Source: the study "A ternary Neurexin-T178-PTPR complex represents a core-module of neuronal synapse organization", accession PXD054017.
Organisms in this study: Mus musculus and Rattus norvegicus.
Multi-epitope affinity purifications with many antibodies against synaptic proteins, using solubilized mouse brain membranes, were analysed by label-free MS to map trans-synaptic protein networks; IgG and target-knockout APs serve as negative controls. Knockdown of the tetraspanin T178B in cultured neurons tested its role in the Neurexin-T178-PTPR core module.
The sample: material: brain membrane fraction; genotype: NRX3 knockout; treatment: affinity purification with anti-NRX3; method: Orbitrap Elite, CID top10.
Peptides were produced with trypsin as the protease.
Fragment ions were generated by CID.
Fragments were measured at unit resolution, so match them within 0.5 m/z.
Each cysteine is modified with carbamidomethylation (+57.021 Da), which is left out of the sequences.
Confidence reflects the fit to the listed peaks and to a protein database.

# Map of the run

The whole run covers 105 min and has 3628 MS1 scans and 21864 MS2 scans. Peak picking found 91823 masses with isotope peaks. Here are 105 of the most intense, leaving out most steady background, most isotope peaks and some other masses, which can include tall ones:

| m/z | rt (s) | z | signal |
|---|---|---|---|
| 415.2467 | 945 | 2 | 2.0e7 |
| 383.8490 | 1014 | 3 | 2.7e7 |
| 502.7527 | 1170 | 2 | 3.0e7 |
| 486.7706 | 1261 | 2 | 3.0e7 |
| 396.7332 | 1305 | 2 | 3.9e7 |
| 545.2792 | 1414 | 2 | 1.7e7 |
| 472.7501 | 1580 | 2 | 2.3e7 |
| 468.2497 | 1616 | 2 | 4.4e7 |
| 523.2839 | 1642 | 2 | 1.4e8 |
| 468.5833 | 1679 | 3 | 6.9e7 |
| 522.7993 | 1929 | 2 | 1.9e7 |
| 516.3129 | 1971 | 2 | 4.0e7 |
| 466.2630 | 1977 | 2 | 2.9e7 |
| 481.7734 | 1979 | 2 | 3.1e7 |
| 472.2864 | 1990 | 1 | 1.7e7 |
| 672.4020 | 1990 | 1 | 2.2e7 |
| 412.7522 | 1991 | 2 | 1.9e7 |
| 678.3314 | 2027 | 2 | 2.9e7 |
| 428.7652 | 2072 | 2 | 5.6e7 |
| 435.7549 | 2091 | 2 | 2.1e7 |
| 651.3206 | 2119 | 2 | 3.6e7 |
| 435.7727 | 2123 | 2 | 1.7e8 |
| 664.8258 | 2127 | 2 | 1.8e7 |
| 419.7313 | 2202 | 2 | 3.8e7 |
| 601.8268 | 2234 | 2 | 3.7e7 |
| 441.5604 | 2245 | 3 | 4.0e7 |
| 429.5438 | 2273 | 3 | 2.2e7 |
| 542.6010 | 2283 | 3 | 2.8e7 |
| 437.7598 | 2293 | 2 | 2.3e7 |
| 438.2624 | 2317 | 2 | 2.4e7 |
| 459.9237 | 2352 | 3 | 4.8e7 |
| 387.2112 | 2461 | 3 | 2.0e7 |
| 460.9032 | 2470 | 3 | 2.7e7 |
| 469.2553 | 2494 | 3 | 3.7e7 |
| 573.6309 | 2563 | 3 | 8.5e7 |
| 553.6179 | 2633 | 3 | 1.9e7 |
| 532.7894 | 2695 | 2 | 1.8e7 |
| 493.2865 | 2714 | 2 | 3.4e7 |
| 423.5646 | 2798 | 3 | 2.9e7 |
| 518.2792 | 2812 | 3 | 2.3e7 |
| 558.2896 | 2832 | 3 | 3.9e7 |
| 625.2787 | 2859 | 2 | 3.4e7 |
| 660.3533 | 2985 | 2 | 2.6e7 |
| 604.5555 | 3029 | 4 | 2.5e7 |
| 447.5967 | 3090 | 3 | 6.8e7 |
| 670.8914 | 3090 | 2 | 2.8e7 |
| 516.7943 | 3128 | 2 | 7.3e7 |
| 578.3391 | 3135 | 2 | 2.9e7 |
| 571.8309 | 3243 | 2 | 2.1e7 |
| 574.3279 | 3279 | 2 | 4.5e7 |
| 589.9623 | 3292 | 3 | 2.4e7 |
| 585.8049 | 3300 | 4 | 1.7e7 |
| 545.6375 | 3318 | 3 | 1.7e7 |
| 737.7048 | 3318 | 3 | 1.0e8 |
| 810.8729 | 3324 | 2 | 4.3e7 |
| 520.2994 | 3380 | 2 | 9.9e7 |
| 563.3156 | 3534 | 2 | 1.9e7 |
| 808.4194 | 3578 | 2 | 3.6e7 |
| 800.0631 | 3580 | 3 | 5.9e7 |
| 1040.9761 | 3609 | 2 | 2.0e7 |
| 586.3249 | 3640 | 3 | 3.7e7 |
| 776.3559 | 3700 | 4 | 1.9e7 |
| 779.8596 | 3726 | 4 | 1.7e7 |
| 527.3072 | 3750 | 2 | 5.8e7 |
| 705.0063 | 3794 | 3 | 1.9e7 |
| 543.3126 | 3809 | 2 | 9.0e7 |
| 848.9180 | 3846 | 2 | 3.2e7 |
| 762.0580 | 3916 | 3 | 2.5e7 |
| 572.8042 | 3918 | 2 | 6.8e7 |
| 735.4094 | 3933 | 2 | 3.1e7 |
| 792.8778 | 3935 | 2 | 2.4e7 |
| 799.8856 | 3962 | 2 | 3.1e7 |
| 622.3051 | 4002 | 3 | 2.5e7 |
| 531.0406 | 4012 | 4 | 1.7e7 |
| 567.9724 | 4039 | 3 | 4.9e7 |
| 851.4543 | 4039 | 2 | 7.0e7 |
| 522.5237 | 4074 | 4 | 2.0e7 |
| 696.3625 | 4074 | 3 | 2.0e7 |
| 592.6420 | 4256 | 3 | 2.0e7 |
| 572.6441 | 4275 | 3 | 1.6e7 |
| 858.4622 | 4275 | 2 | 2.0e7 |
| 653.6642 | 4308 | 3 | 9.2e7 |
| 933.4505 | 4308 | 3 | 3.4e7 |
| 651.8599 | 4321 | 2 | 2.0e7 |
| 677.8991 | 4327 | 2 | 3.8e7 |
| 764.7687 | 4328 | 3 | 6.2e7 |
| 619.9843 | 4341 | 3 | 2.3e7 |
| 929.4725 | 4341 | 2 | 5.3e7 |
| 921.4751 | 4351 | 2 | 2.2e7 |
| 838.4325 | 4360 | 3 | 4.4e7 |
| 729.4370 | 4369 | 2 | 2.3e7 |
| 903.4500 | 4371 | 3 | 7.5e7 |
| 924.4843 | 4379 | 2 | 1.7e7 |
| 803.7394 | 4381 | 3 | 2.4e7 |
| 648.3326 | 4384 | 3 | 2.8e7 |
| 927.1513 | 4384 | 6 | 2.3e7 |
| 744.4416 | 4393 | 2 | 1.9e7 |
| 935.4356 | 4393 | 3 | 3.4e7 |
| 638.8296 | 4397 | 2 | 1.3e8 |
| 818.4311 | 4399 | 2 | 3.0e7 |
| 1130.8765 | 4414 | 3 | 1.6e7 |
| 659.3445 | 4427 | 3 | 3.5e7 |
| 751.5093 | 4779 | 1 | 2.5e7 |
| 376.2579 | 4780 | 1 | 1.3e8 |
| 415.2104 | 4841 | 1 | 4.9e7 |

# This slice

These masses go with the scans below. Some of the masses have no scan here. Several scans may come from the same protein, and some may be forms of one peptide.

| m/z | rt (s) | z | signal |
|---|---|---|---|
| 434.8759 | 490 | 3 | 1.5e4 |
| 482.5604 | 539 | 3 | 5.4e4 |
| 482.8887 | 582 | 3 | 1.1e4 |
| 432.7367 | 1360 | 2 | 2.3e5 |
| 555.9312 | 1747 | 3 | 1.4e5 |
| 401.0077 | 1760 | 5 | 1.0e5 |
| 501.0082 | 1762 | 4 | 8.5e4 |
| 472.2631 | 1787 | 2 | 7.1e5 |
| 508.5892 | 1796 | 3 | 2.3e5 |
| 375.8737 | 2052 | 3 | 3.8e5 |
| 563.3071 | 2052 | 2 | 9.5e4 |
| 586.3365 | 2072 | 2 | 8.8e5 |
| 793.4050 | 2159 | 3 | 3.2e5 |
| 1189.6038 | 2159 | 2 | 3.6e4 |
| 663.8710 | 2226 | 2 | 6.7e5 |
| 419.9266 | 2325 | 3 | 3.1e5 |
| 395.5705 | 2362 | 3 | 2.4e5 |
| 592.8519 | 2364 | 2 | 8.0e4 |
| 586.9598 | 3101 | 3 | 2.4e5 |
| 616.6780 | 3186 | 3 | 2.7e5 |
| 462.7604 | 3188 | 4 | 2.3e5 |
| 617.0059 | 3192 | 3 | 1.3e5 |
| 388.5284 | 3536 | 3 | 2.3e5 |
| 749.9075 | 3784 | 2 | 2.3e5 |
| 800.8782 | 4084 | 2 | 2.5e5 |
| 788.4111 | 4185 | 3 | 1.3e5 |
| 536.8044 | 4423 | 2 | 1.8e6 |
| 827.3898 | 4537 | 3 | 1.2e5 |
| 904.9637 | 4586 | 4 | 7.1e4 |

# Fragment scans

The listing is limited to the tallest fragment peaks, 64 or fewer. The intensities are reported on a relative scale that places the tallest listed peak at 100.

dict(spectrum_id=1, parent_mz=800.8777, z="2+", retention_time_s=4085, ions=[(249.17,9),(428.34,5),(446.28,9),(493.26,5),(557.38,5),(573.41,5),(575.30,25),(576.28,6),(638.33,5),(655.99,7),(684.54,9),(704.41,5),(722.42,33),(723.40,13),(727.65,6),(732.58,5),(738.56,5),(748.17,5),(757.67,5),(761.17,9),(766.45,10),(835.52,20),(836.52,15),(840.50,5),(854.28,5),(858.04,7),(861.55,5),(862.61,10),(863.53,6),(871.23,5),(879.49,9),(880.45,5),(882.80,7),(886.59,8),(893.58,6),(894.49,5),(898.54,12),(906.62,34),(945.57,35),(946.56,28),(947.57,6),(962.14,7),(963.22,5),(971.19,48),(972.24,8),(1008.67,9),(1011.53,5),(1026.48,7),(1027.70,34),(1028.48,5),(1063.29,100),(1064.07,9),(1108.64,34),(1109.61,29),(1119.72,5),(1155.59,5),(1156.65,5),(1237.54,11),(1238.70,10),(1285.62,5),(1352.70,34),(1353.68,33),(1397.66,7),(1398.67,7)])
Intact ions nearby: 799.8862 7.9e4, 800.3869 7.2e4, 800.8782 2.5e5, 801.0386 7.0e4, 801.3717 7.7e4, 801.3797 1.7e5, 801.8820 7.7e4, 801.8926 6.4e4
Sequence: FTDE[Dehydrated]YQLFEELGK [doubtful] or FTD[Dehydrated]EYQLFEELGK [doubtful]
Annotated peaks (best match): y4 = 446.28, y5 = 575.30, y6 = 722.42, y7 = 835.52, y10 = 1237.54, y11 = 1352.70, b2 = 249.17, b5 = 638.33, b6 = 766.45, b7 = 879.49, b8 = 1026.48, b9 = 1155.59, b11 = 1397.66, y4-H2O = 428.34, y5-H2O = 557.38, y6-H2O = 704.41, b7-H2O = 861.55, y5 M+1 = 576.28, y6 M+1 = 723.40, b7 M+1 = 880.45, y10 M+1 = 1238.70, y11 M+1 = 1353.68, b11 M+1 = 1398.67

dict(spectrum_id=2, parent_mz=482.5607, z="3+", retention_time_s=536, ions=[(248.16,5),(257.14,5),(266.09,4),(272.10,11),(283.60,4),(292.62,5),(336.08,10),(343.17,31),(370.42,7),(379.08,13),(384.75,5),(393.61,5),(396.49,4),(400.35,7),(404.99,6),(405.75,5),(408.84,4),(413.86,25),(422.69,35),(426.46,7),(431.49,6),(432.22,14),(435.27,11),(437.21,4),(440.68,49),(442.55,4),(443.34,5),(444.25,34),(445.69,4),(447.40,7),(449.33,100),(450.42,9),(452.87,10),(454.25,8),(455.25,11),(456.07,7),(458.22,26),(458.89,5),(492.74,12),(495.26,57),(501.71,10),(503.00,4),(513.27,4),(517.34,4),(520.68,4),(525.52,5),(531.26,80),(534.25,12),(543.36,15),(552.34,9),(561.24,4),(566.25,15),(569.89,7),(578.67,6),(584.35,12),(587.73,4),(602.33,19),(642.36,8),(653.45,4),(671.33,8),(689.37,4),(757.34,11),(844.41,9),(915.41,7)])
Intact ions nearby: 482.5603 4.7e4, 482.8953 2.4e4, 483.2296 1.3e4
Sequence: ARDQGNDSASTAPR [confident]
Annotated peaks: y2 = 272.10, y4 = 444.25, y5 = 531.26, y5++ = 266.09, y6 = 602.33, y7 = 689.37, b6 = 642.36, b7 = 757.34, b7++ = 379.08, b8 = 844.41, b8++ = 422.69, b9 = 915.41, b9++ = 458.22, b10++ = 501.71, b12++ = 587.73, y5-H2O = 513.27, y6-H2O = 584.35, y7-H2O = 671.33, b4-NH3 = 454.25, b8-H2O++ = 413.86, b9-H2O++ = 449.33, b10-H2O++ = 492.74, y3 or b3 = 343.17, b11-H2O++ or y11-H2O++ = 543.36, b11++ or y11++ = 552.34

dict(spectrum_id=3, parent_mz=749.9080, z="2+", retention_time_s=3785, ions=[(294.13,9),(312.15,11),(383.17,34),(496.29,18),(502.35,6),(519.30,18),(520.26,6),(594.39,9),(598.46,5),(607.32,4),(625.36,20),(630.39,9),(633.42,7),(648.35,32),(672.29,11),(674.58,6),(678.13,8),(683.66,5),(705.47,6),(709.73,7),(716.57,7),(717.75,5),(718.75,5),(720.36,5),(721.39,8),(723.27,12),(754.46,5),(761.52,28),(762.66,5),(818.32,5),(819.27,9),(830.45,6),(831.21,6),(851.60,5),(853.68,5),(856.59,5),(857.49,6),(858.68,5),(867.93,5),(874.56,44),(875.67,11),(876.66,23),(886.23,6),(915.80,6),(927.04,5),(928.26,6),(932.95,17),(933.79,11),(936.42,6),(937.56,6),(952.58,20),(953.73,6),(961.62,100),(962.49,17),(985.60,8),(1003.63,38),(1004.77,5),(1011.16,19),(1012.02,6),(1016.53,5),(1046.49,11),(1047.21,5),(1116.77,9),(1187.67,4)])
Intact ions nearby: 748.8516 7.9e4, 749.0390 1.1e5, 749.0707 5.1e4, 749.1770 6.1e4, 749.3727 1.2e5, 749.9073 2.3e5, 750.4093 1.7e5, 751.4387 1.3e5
Sequence: [Gln->pyro-Glu]-QTVALELLESERK [confident]
Annotated peaks: y4 = 519.30, y5 = 648.35, y6 = 761.52, y7 = 874.56, y8 = 1003.63, y9 = 1116.77, y10 = 1187.67, y10++ = 594.39, b3 = 312.15, b4 = 383.17, b5 = 496.29, b6 = 625.36, b8 = 851.60, y5-H2O = 630.39, y7-H2O = 856.59, y7-NH3 = 857.49, y8-H2O = 985.60, b3-H2O = 294.13, b6-H2O = 607.32, b7-H2O = 720.36, b7-NH3 = 721.39, a9 = 952.58, y4 M+1 = 520.26, y6 M+1 = 762.66, y7 M+1 = 875.67, y8 M+1 = 1004.77

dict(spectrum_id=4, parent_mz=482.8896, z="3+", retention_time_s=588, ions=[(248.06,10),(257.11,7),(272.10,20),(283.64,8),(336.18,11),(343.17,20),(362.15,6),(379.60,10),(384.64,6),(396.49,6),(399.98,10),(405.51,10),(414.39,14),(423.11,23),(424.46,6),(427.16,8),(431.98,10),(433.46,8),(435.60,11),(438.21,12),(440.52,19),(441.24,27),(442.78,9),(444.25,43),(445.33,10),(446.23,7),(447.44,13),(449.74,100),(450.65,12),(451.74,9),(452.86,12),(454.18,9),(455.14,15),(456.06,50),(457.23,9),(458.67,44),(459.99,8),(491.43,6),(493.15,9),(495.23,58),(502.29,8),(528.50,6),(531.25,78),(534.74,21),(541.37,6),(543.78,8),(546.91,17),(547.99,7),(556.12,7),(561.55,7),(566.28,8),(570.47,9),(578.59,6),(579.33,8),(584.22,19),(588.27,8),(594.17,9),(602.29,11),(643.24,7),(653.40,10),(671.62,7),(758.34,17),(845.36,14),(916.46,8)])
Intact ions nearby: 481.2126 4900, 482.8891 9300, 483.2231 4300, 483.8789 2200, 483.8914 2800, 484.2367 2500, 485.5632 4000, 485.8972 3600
Against scan 2, the neutral mass is about 0.99 Da heavier. Shared peaks include that scan's b8++, b9++, y2, y4, y5 and y6.
Sequence: ARDQGN[Deamidated]DSASTAPR [leaning] or ARDQ[Deamidated]GNDSASTAPR [doubtful]
Annotated peaks (best match): y2 = 272.10, y4 = 444.25, y5 = 531.25, y6 = 602.29, b6 = 643.24, b7 = 758.34, b7++ = 379.60, b8 = 845.36, b8++ = 423.11, b9 = 916.46, b9++ = 458.67, b10++ = 502.29, b12++ = 588.27, y4-NH3 = 427.16, b4-NH3 = 454.18, b9-H2O++ = 449.74, b10-H2O++ = 493.15, b12-H2O++ = 579.33, y3 or b3 = 343.17, y4 M+1 = 445.33

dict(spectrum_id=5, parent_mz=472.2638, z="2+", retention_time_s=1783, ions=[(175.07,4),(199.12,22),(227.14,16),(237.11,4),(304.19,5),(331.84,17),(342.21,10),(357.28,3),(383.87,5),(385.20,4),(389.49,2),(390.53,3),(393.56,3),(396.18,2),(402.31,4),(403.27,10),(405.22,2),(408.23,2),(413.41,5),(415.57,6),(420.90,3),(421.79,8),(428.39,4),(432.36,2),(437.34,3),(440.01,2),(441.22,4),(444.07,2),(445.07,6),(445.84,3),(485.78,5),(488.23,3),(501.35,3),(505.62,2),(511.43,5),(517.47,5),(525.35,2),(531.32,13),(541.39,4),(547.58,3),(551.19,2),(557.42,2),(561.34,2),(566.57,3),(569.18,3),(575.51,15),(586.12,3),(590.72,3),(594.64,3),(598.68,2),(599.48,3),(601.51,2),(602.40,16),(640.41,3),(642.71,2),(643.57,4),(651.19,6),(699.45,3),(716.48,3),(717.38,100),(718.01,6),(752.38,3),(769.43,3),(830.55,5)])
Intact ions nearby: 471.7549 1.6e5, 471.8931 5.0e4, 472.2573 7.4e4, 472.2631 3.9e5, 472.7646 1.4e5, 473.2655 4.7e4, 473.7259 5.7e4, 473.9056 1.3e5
Sequence: LLDAQVER [confident]
Annotated peaks: y1 = 175.07, y2 = 304.19, y3 = 403.27, y4 = 531.32, y5 = 602.40, y6 = 717.38, y7 = 830.55, b2 = 227.14, b3 = 342.21, b5 = 541.39, b6 = 640.41, b7 = 769.43, y6-H2O = 699.45, b7-NH3 = 752.38, a2 = 199.12

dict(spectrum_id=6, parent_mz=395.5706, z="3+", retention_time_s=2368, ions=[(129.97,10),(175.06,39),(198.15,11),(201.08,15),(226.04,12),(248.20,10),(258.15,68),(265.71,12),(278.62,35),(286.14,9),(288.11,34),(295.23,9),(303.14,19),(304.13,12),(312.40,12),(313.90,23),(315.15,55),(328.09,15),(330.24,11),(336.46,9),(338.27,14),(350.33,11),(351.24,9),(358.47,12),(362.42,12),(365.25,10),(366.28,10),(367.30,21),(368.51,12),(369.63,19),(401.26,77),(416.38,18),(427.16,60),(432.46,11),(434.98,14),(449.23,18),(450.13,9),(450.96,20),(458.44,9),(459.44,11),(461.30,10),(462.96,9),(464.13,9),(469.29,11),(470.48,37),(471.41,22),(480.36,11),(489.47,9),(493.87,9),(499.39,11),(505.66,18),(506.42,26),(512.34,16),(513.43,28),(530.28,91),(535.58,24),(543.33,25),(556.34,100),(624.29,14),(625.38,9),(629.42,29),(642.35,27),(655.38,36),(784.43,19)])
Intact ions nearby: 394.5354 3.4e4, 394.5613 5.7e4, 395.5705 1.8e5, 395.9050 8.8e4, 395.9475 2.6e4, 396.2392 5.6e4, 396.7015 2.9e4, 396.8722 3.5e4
Sequence: KGQLEVEIIR [confident]
Annotated peaks: y1 = 175.06, y2 = 288.11, y3 = 401.26, y4 = 530.28, y5 = 629.42, y5++ = 315.15, b4 = 427.16, b5 = 556.34, b5++ = 278.62, b6 = 655.38, b6++ = 328.09, b7 = 784.43, b8++ = 449.23, a3 = 286.14

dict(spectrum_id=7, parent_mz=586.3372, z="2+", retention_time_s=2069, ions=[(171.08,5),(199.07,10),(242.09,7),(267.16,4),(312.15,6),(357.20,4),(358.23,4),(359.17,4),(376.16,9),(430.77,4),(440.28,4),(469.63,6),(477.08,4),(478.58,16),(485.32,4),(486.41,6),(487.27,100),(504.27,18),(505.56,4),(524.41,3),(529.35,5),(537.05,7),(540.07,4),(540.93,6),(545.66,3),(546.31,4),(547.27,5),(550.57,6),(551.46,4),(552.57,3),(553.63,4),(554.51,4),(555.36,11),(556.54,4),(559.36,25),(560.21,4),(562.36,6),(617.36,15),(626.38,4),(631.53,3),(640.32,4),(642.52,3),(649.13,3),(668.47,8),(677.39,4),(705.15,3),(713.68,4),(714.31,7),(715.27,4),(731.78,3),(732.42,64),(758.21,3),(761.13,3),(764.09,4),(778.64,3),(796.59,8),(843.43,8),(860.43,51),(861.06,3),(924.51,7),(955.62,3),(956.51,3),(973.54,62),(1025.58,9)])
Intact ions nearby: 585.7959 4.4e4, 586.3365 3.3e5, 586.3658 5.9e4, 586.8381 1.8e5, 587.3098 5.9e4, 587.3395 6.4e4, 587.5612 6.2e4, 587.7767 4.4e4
Sequence: VVIQDLQQTK [confident]
Annotated peaks: y3 = 376.16, y4 = 504.27, y5 = 617.36, y6 = 732.42, y7 = 860.43, y7++ = 430.77, y8 = 973.54, b2 = 199.07, b3 = 312.15, b4 = 440.28, b5 = 555.36, b6 = 668.47, b7 = 796.59, b8 = 924.51, b9 = 1025.58, y6-H2O = 714.31, y7-NH3 = 843.43, y8-H2O = 955.62, y8-NH3 = 956.51, a2 = 171.08, y8++ or y4-NH3 = 487.27, b5 M+1 = 556.54

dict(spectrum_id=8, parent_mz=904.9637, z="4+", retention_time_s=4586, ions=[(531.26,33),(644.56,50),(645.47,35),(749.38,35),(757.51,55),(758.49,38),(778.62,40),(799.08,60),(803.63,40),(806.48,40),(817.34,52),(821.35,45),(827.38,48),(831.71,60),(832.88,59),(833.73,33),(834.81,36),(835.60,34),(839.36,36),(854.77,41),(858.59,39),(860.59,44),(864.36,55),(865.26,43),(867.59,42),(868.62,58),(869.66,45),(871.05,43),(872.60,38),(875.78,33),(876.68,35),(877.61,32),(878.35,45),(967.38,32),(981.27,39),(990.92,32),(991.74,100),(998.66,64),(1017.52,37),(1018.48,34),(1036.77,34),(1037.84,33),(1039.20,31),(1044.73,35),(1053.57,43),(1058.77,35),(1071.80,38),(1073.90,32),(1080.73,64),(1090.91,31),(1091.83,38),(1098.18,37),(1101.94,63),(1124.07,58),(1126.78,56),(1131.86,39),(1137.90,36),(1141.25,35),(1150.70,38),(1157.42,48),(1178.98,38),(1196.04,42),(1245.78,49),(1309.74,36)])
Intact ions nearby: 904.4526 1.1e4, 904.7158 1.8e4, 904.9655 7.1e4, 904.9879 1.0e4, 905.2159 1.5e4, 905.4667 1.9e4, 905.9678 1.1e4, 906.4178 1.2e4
Sequence: IDNADELLESFLEGFHDESTQVQLQLLTAIVK picked at isotope +1 [tentative]
Annotated peaks: y5 = 531.26, y6 = 644.56, y7 = 757.51, y9 = 998.66, y10 = 1126.78, b21++ = 1196.04, b22++ = 1245.78, b23++ = 1309.74

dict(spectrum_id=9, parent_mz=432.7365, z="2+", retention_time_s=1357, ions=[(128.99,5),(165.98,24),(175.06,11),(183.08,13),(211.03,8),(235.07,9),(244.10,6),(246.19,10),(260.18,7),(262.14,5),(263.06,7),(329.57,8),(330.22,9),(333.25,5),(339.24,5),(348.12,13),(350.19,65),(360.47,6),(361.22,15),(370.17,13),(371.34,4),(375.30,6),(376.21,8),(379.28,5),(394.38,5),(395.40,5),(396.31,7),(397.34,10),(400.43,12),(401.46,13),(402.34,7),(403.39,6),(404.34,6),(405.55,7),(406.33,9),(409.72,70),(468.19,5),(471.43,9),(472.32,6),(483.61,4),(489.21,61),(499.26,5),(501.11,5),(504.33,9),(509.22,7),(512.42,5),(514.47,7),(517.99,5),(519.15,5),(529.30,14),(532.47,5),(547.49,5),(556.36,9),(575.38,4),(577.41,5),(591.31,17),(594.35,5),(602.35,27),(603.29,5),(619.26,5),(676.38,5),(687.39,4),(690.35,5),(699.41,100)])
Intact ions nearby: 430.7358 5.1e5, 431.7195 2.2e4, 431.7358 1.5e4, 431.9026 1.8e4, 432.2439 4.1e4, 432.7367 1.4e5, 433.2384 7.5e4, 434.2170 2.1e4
Sequence: [Formyl]-HPIQVSR [fairly confident]
Annotated peaks: y1 = 175.06, y2 = 262.14, y3 = 361.22, y4 = 489.21, y5 = 602.35, y6 = 699.41, y6++ = 350.19, b1 = 165.98, b2 = 263.06, b3 = 376.21, b4 = 504.33, b6 = 690.35, y2-H2O = 244.10, a2 = 235.07, a3 = 348.12

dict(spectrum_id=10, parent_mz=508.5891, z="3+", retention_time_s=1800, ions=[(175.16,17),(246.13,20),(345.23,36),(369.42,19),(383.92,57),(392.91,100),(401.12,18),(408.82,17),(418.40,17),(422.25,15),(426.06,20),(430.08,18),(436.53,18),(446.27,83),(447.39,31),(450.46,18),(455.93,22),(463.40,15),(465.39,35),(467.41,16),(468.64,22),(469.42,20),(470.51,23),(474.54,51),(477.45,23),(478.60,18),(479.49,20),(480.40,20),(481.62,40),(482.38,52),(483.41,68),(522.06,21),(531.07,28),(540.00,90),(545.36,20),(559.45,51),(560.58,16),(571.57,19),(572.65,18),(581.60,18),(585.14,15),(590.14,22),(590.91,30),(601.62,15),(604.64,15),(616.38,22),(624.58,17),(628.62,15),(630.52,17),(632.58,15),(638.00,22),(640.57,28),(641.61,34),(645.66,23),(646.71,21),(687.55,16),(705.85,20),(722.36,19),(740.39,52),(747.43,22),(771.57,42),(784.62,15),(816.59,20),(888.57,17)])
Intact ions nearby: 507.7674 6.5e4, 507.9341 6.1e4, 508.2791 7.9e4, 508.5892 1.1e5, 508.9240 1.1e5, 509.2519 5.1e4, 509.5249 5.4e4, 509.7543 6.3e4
Sequence: GS[Dehydrated]HSQSSSPGALTLGR [doubtful] or GSHSQSS[Dehydrated]SPGALTLGR [doubtful] or GSHSQS[Dehydrated]SSPGALTLGR [doubtful] or GSHS[Dehydrated]QSSSPGALTLGR [doubtful]
Annotated peaks (best match): y1 = 175.16, y3 = 345.23, y4 = 446.27, y5 = 559.45, y6 = 630.52, y7 = 687.55, y8 = 784.62, y8++ = 392.91, y9++ = 436.53, b8 = 740.39, b11++ = 483.41, b12++ = 540.00, b3-H2O = 246.13, y4 M+1 = 447.39, y5 M+1 = 560.58

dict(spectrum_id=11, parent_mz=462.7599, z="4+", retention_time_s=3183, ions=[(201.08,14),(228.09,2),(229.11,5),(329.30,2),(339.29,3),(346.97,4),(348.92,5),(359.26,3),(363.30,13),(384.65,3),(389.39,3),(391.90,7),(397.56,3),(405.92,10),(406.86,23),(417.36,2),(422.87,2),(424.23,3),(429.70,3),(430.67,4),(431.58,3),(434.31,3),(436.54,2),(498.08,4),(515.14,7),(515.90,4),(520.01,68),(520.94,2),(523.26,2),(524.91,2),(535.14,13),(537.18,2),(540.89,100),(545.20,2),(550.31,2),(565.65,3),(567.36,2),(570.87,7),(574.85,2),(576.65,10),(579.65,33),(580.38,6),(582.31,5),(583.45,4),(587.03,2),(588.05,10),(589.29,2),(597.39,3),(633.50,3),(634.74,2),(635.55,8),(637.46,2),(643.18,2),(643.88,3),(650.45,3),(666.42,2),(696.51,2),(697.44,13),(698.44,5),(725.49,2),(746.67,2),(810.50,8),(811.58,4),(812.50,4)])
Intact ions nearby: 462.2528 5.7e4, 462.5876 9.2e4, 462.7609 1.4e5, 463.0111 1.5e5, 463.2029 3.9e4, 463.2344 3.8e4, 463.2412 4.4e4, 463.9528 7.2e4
Sequence: DIKPENLLISHNDVLK [confident]
Annotated peaks: y3 = 359.26, y6 = 725.49, y6++ = 363.30, y7 = 812.50, y7++ = 406.86, y9++ = 520.01, y10++ = 576.65, y14+++ = 540.89, b2 = 229.11, b6 = 697.44, b7++ = 405.92, a2 = 201.08, y14-H2O+++ or y14-NH3+++ = 535.14, b6 M+1 = 698.44

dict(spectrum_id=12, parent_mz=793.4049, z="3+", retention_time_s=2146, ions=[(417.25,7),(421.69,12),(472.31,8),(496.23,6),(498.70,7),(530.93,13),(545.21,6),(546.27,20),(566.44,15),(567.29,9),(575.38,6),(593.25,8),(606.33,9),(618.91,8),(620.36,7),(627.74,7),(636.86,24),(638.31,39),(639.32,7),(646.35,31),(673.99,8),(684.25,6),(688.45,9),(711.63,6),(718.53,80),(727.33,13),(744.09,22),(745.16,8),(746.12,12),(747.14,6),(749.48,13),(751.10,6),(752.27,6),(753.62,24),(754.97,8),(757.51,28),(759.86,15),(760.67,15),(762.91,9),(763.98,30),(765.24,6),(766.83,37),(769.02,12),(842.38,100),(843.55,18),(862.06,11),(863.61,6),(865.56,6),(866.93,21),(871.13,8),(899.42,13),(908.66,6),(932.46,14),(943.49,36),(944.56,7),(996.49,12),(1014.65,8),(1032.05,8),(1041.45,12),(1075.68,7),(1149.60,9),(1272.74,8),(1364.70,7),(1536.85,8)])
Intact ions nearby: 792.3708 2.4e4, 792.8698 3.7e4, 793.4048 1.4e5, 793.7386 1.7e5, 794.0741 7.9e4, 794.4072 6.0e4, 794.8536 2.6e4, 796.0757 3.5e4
Sequence: LPSPTAAPQQSASQATPVTQGQGR [confident]
Annotated peaks: y4 = 417.25, y5 = 545.21, y6 = 646.35, y8 = 842.38, y8++ = 421.69, y9 = 943.49, y9++ = 472.31, y10 = 1014.65, y17++ = 871.13, y21++ = 1041.45, b5 = 496.23, b7 = 638.31, b9 = 863.61, b12 = 1149.60, b12++ = 575.38, b13++ = 618.91, b14 = 1364.70, b15++ = 718.53, b16 = 1536.85, b16++ = 769.02, b18++ = 866.93, y7-H2O = 727.33, y10-H2O = 996.49, y12-H2O++ = 606.33, y15-H2O++ = 749.48, y17-H2O++ = 862.06, y21-H2O++ = 1032.05, y22-H2O++ = 1075.68, b7-H2O = 620.36, b12-H2O++ = 566.44, b14-H2O++ = 673.99, b16-H2O++ = 759.86, b19-H2O++ = 908.66, b7 M+1 = 639.32, y8 M+1 = 843.55, y9 M+1 = 944.56

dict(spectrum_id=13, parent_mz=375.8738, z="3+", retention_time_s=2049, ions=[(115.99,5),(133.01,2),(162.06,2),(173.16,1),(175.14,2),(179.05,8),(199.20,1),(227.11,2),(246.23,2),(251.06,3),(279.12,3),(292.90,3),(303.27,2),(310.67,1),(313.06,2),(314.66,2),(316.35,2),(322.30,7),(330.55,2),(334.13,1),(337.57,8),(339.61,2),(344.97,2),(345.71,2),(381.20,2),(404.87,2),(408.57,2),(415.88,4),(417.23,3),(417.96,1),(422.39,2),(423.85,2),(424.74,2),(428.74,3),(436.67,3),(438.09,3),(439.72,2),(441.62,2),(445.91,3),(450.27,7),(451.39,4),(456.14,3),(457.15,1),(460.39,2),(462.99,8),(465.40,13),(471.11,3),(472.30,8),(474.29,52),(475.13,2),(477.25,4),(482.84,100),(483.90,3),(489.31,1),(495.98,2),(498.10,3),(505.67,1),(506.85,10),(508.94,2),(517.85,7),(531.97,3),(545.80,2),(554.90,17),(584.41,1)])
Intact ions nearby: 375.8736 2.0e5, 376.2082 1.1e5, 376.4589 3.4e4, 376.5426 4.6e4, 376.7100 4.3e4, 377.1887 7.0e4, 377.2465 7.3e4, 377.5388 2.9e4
Sequence: ILHIKVEGGC [confident]
Annotated peaks: y1 = 179.05, y8++ = 450.27, y9++ = 506.85, b2 = 227.11, b4 = 477.25, b9++ = 474.29, b9-H2O++ = 465.40

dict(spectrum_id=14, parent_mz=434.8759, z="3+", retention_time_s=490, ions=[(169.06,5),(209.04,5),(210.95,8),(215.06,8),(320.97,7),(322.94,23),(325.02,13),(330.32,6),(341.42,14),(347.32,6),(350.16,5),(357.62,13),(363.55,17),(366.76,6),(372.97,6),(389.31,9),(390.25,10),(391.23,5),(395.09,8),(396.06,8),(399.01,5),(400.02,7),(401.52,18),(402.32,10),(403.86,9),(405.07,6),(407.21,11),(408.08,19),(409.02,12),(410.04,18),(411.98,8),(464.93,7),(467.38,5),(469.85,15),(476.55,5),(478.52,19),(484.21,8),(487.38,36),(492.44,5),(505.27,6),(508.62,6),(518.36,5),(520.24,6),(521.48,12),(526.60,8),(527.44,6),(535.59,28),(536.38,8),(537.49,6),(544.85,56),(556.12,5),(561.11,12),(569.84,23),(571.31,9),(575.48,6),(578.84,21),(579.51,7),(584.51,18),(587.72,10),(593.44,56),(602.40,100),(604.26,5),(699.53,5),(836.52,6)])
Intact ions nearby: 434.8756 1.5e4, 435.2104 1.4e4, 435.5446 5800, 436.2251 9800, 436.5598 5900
Sequence: VDDHHQSHLSK [confident]
Annotated peaks: y3 = 347.32, y4 = 484.21, y5 = 571.31, y6 = 699.53, y6++ = 350.16, y7 = 836.52, y8++ = 487.38, y9++ = 544.85, y10++ = 602.40, b2 = 215.06, b5 = 604.26, b6++ = 366.76, b9++ = 535.59, b10++ = 578.84, y6-H2O++ = 341.42, y10-H2O++ = 593.44, b8-H2O++ = 469.85, b10-H2O++ = 569.84, b7++ or y7-H2O++ = 410.04, b8++ or y8-H2O++ = 478.52

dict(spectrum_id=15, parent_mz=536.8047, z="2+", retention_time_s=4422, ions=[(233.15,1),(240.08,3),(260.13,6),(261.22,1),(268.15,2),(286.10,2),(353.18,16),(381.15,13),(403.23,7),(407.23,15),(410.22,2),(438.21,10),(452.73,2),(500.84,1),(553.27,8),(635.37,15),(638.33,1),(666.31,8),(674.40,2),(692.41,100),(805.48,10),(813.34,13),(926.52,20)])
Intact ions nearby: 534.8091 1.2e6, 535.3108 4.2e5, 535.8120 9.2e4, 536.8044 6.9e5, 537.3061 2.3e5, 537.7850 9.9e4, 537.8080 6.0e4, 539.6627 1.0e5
Sequence: [Gln->pyro-Glu]-QGVLGDLFLK [confident]
Annotated peaks: y2 = 260.13, y3 = 407.23, y5 = 635.37, y6 = 692.41, y7 = 805.48, y7++ = 403.23, y8++ = 452.73, b3 = 268.15, b4 = 381.15, b5 = 438.21, b6 = 553.27, b7 = 666.31, b8 = 813.34, b9 = 926.52, y6-H2O = 674.40, a3 = 240.08, a4 = 353.18

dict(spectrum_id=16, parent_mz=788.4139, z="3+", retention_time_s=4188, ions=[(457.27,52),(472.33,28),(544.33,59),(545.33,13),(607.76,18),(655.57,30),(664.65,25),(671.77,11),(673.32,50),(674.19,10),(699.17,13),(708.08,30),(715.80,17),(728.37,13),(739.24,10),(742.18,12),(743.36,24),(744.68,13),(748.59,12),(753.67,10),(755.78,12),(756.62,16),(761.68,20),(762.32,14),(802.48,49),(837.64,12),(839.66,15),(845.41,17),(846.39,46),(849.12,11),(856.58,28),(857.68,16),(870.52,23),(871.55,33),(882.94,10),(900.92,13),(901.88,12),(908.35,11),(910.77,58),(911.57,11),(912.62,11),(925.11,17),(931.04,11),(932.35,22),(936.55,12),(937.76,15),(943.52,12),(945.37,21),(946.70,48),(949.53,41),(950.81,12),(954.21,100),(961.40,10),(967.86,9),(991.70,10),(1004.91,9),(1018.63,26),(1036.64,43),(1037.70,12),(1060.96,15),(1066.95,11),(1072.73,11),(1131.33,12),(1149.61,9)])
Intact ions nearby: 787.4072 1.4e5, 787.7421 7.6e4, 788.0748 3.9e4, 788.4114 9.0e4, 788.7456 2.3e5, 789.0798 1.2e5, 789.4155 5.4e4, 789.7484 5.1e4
Sequence: KTLEPLYQQLLSFEESPQGR [confident]
Annotated peaks: y4 = 457.27, y5 = 544.33, y6 = 673.32, y7 = 802.48, y8 = 949.53, y9 = 1036.64, y10 = 1149.61, y16++ = 946.70, b4 = 472.33, b7 = 845.41, b11++ = 664.65, b12++ = 708.08, b14++ = 846.39, b15++ = 910.77, b16++ = 954.21, b11-H2O++ = 655.57, y5 M+1 = 545.33, y6 M+1 = 674.19, y9 M+1 = 1037.70

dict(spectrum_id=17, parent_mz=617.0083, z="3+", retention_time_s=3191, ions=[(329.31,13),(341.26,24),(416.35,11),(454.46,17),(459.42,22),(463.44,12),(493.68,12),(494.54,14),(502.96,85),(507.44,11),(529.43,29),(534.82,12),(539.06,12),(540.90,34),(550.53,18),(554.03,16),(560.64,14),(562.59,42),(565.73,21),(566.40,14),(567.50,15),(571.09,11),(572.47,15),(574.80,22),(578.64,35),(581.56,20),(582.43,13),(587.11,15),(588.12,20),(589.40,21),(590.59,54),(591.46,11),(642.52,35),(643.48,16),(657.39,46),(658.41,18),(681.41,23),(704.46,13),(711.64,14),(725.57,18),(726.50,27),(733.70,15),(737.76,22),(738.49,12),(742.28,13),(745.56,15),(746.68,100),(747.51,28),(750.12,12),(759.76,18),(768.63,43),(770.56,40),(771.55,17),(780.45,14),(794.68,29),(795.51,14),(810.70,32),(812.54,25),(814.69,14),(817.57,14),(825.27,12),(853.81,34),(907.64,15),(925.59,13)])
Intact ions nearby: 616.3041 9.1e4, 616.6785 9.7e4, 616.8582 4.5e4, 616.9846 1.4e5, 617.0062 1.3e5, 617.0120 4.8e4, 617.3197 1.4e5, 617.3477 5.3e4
Sequence: DIKPEN[Deamidated]LLISHNDVLK [tentative] or DIKPENLLISHNDVLK picked at isotope +1 [doubtful]
Annotated peaks (best match): y6 = 725.57, y7 = 812.54, y8 = 925.59, y15+++ = 578.64, a3 = 329.31, b10++ or b15-H2O+++ = 562.59

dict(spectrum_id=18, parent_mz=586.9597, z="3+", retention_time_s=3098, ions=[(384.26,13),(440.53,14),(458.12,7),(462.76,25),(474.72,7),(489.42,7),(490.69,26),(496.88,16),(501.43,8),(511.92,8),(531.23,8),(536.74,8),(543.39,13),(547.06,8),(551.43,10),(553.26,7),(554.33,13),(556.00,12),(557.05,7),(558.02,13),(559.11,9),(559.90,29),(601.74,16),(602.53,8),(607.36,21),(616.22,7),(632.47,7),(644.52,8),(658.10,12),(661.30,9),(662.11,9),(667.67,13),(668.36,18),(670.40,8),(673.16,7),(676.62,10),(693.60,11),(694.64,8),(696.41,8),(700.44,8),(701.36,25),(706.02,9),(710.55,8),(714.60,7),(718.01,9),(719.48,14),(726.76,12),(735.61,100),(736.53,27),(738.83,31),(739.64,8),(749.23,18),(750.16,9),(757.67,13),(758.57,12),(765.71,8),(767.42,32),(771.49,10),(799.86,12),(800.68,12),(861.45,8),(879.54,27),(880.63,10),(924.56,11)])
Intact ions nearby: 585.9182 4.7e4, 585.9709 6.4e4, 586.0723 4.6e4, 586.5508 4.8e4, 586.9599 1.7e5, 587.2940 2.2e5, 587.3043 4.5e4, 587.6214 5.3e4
Sequence: HSSLENVLCETSLAAK [confident]
Annotated peaks: y5 = 489.42, y7 = 719.48, y8 = 879.54, y8++ = 440.53, y9++ = 496.88, b5 = 554.33, b6 = 668.36, b7 = 767.42, b13++ = 735.61, b14++ = 771.49, y8-H2O = 861.45, b9-H2O++ = 511.92, b12-H2O++ = 670.40, b7++ or y4-H2O = 384.26, y8 M+1 = 880.63

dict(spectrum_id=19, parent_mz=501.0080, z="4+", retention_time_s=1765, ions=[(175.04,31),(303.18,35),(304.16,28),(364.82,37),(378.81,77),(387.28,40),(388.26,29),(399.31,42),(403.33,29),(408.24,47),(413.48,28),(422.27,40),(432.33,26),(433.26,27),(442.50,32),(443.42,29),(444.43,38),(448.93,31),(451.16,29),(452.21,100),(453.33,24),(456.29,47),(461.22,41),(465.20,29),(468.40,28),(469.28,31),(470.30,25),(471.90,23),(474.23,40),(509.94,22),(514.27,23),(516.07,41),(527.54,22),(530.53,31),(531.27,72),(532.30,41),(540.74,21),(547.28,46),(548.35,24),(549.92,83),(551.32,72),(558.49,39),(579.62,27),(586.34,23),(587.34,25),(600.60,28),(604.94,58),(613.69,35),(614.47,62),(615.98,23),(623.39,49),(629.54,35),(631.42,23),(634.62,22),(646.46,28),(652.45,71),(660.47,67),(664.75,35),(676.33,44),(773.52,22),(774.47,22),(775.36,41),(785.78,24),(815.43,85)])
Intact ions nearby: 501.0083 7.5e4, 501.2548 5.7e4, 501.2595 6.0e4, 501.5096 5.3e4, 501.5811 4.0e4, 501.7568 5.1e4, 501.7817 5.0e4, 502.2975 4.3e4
Sequence: GLREYHSVGVQVEDEKR [confident]
Annotated peaks: y1 = 175.04, y2 = 303.18, y3 = 432.33, y4 = 547.28, y5 = 676.33, y6 = 775.36, y9++ = 530.53, y11++ = 623.39, y13++ = 773.52, b4 = 456.29, b6++ = 378.81, b7++ = 422.27, b8++ = 471.90, b10++ = 549.92, b11++ = 613.69, b14++ = 785.78, b10-H2O++ = 540.74

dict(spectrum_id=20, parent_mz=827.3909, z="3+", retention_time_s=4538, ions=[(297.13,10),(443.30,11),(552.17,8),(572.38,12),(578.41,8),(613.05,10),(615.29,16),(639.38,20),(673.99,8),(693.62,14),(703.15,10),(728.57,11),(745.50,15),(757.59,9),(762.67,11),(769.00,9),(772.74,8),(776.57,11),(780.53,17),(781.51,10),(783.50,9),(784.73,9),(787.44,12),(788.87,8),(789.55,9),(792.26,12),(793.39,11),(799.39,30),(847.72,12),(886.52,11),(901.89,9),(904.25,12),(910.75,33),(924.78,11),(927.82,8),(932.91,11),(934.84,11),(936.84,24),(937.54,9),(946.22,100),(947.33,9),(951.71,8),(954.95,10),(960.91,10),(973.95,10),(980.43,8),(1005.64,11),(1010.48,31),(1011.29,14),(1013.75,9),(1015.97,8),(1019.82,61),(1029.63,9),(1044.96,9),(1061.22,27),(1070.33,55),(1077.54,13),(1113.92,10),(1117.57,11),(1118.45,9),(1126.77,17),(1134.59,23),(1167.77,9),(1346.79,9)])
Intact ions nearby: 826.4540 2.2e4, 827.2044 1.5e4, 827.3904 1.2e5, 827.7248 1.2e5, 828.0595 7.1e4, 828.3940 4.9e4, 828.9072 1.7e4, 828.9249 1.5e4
Sequence: DILTFAENPFVVGMFCSFETR [confident]
Annotated peaks: y4 = 552.17, y5 = 639.38, y6 = 799.39, y8 = 1077.54, y9 = 1134.59, y13++ = 788.87, y15++ = 910.75, y17++ = 1019.82, y18++ = 1070.33, y19++ = 1126.77, b4 = 443.30, b12 = 1346.79, b12++ = 673.99, y17-H2O++ = 1010.48, b5-H2O = 572.38, b8-H2O = 886.52, b13-H2O++ = 693.62, b18-H2O++ = 1029.63, y16++ or y7 = 946.22, y9-NH3 or y19-H2O++ = 1117.57

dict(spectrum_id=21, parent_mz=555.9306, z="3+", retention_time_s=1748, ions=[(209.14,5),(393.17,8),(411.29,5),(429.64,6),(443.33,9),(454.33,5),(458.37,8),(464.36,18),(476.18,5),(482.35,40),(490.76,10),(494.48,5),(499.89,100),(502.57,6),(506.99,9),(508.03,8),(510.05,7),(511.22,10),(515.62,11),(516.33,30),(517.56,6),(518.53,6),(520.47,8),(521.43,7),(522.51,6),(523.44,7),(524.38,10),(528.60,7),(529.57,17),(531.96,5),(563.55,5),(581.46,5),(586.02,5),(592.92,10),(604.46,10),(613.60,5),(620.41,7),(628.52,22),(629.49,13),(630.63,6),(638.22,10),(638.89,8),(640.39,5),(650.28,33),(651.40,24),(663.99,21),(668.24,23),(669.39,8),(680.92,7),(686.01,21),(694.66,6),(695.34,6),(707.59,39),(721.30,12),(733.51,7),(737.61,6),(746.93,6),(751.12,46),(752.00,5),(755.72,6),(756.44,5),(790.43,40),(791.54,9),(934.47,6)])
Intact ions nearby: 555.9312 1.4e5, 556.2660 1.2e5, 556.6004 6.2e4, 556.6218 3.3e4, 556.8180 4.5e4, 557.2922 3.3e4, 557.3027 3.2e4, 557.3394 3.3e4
Sequence: [Formyl]-HSSAAADAHGEGSSLLK [leaning] or HS[Formyl]SAAADAHGEGSSLLK [doubtful]
Annotated peaks (best match): y6 = 604.46, y7 = 733.51, y8 = 790.43, y10++ = 499.89, y12++ = 592.92, y13++ = 628.52, y14++ = 663.99, y15++ = 707.59, y16++ = 751.12, b4 = 411.29, b5 = 482.35, b7 = 668.24, b11++ = 531.96, y10-H2O++ = 490.76, b4-H2O = 393.17, b7-H2O = 650.28, b8-H2O = 721.30, b10-H2O++ = 458.37, b14-H2O++ = 638.22, y4-NH3 or y14+++ = 443.33, y9++ or b5-H2O = 464.36, b7 M+1 = 669.39, y8 M+1 = 791.54

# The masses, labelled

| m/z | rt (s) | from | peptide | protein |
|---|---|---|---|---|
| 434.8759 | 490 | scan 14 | VDDHHQSHLSK | Dlgap2 |
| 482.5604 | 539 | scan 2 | ARDQGNDSASTAPR | Oxr1 |
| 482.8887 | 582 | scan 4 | ARDQGN[Deamidated]DSASTAPR (site uncertain) | Oxr1 |
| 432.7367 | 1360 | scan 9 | [Formyl]-HPIQVSR | Atad3a |
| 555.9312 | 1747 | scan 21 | [Formyl]-HSSAAADAHGEGSSLLK (site uncertain) | Oxr1 |
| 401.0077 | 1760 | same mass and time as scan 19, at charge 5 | GLREYHSVGVQVEDEKR | Dlgap2 |
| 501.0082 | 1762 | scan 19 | GLREYHSVGVQVEDEKR | Dlgap2 |
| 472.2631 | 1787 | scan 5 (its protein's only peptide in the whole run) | LLDAQVER | Syngap1 (rests on one peptide) |
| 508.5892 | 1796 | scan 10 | GS[Dehydrated]HSQSSSPGALTLGR (only a guess) | Syn1, if the peptide is right |
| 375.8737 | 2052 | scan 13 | ILHIKVEGGC | Fbxo41 |
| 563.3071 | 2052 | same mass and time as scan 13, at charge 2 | ILHIKVEGGC | Fbxo41 |
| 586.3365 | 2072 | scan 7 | VVIQDLQQTK | Shank2 |
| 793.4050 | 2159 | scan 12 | LPSPTAAPQQSASQATPVTQGQGR | Syn1 |
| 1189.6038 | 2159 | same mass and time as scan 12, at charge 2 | LPSPTAAPQQSASQATPVTQGQGR | Syn1 |
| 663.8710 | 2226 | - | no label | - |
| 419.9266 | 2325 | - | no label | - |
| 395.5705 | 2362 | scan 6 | KGQLEVEIIR | Rims2 |
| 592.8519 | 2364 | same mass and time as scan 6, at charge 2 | KGQLEVEIIR | Rims2 |
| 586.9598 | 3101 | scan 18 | HSSLENVLCETSLAAK | Arhgef33 |
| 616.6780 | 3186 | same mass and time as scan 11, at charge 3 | DIKPENLLISHNDVLK | Cdkl5 |
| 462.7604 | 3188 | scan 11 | DIKPENLLISHNDVLK | Cdkl5 |
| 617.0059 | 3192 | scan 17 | DIKPEN[Deamidated]LLISHNDVLK (uncertain) | Cdkl5, if the peptide is right |
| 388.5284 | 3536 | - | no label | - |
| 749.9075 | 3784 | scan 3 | [Gln->pyro-Glu]-QTVALELLESERK | Arhgef33 |
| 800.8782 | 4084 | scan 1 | FTDE[Dehydrated]YQLFEELGK (only a guess) | Camk2d, if the peptide is right |
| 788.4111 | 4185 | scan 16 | KTLEPLYQQLLSFEESPQGR | Rims2 |
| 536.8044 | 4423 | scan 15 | [Gln->pyro-Glu]-QGVLGDLFLK | Arhgef33 |
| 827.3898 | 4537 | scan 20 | DILTFAENPFVVGMFCSFETR | Mast1 (or a close relative) |
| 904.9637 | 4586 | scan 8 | IDNADELLESFLEGFHDESTQVQLQLLTAIVK picked at isotope +1 (only a guess) | Ap1b1, if the peptide is right |

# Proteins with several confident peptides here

- Scans 2, 4 and 21: 2 peptides of Oxidation resistance protein 1 (Oxr1, Q4KMM3, Mus musculus). These scans cover residues 316-329 and 524-540 of its 866 residues.
- Scans 3, 15 and 18: 3 peptides of Rho guanine nucleotide exchange factor 33 (Arhgef33, Q8BW86, Mus musculus). These scans cover residues 258-273, 275-287 and 345-354 of its 850 residues.
- Scans 6 and 16: 2 peptides of Regulating synaptic membrane exocytosis protein 2 (Rims2, Q9EQZ7, Mus musculus). These scans cover residues 1388-1397 and 1436-1455 of its 1530 residues.
- Scans 14 and 19: 2 peptides of Disks large-associated protein 2 (Dlgap2, Q8BJ42, Mus musculus). These scans cover residues 266-276 and 751-767 of its 1059 residues.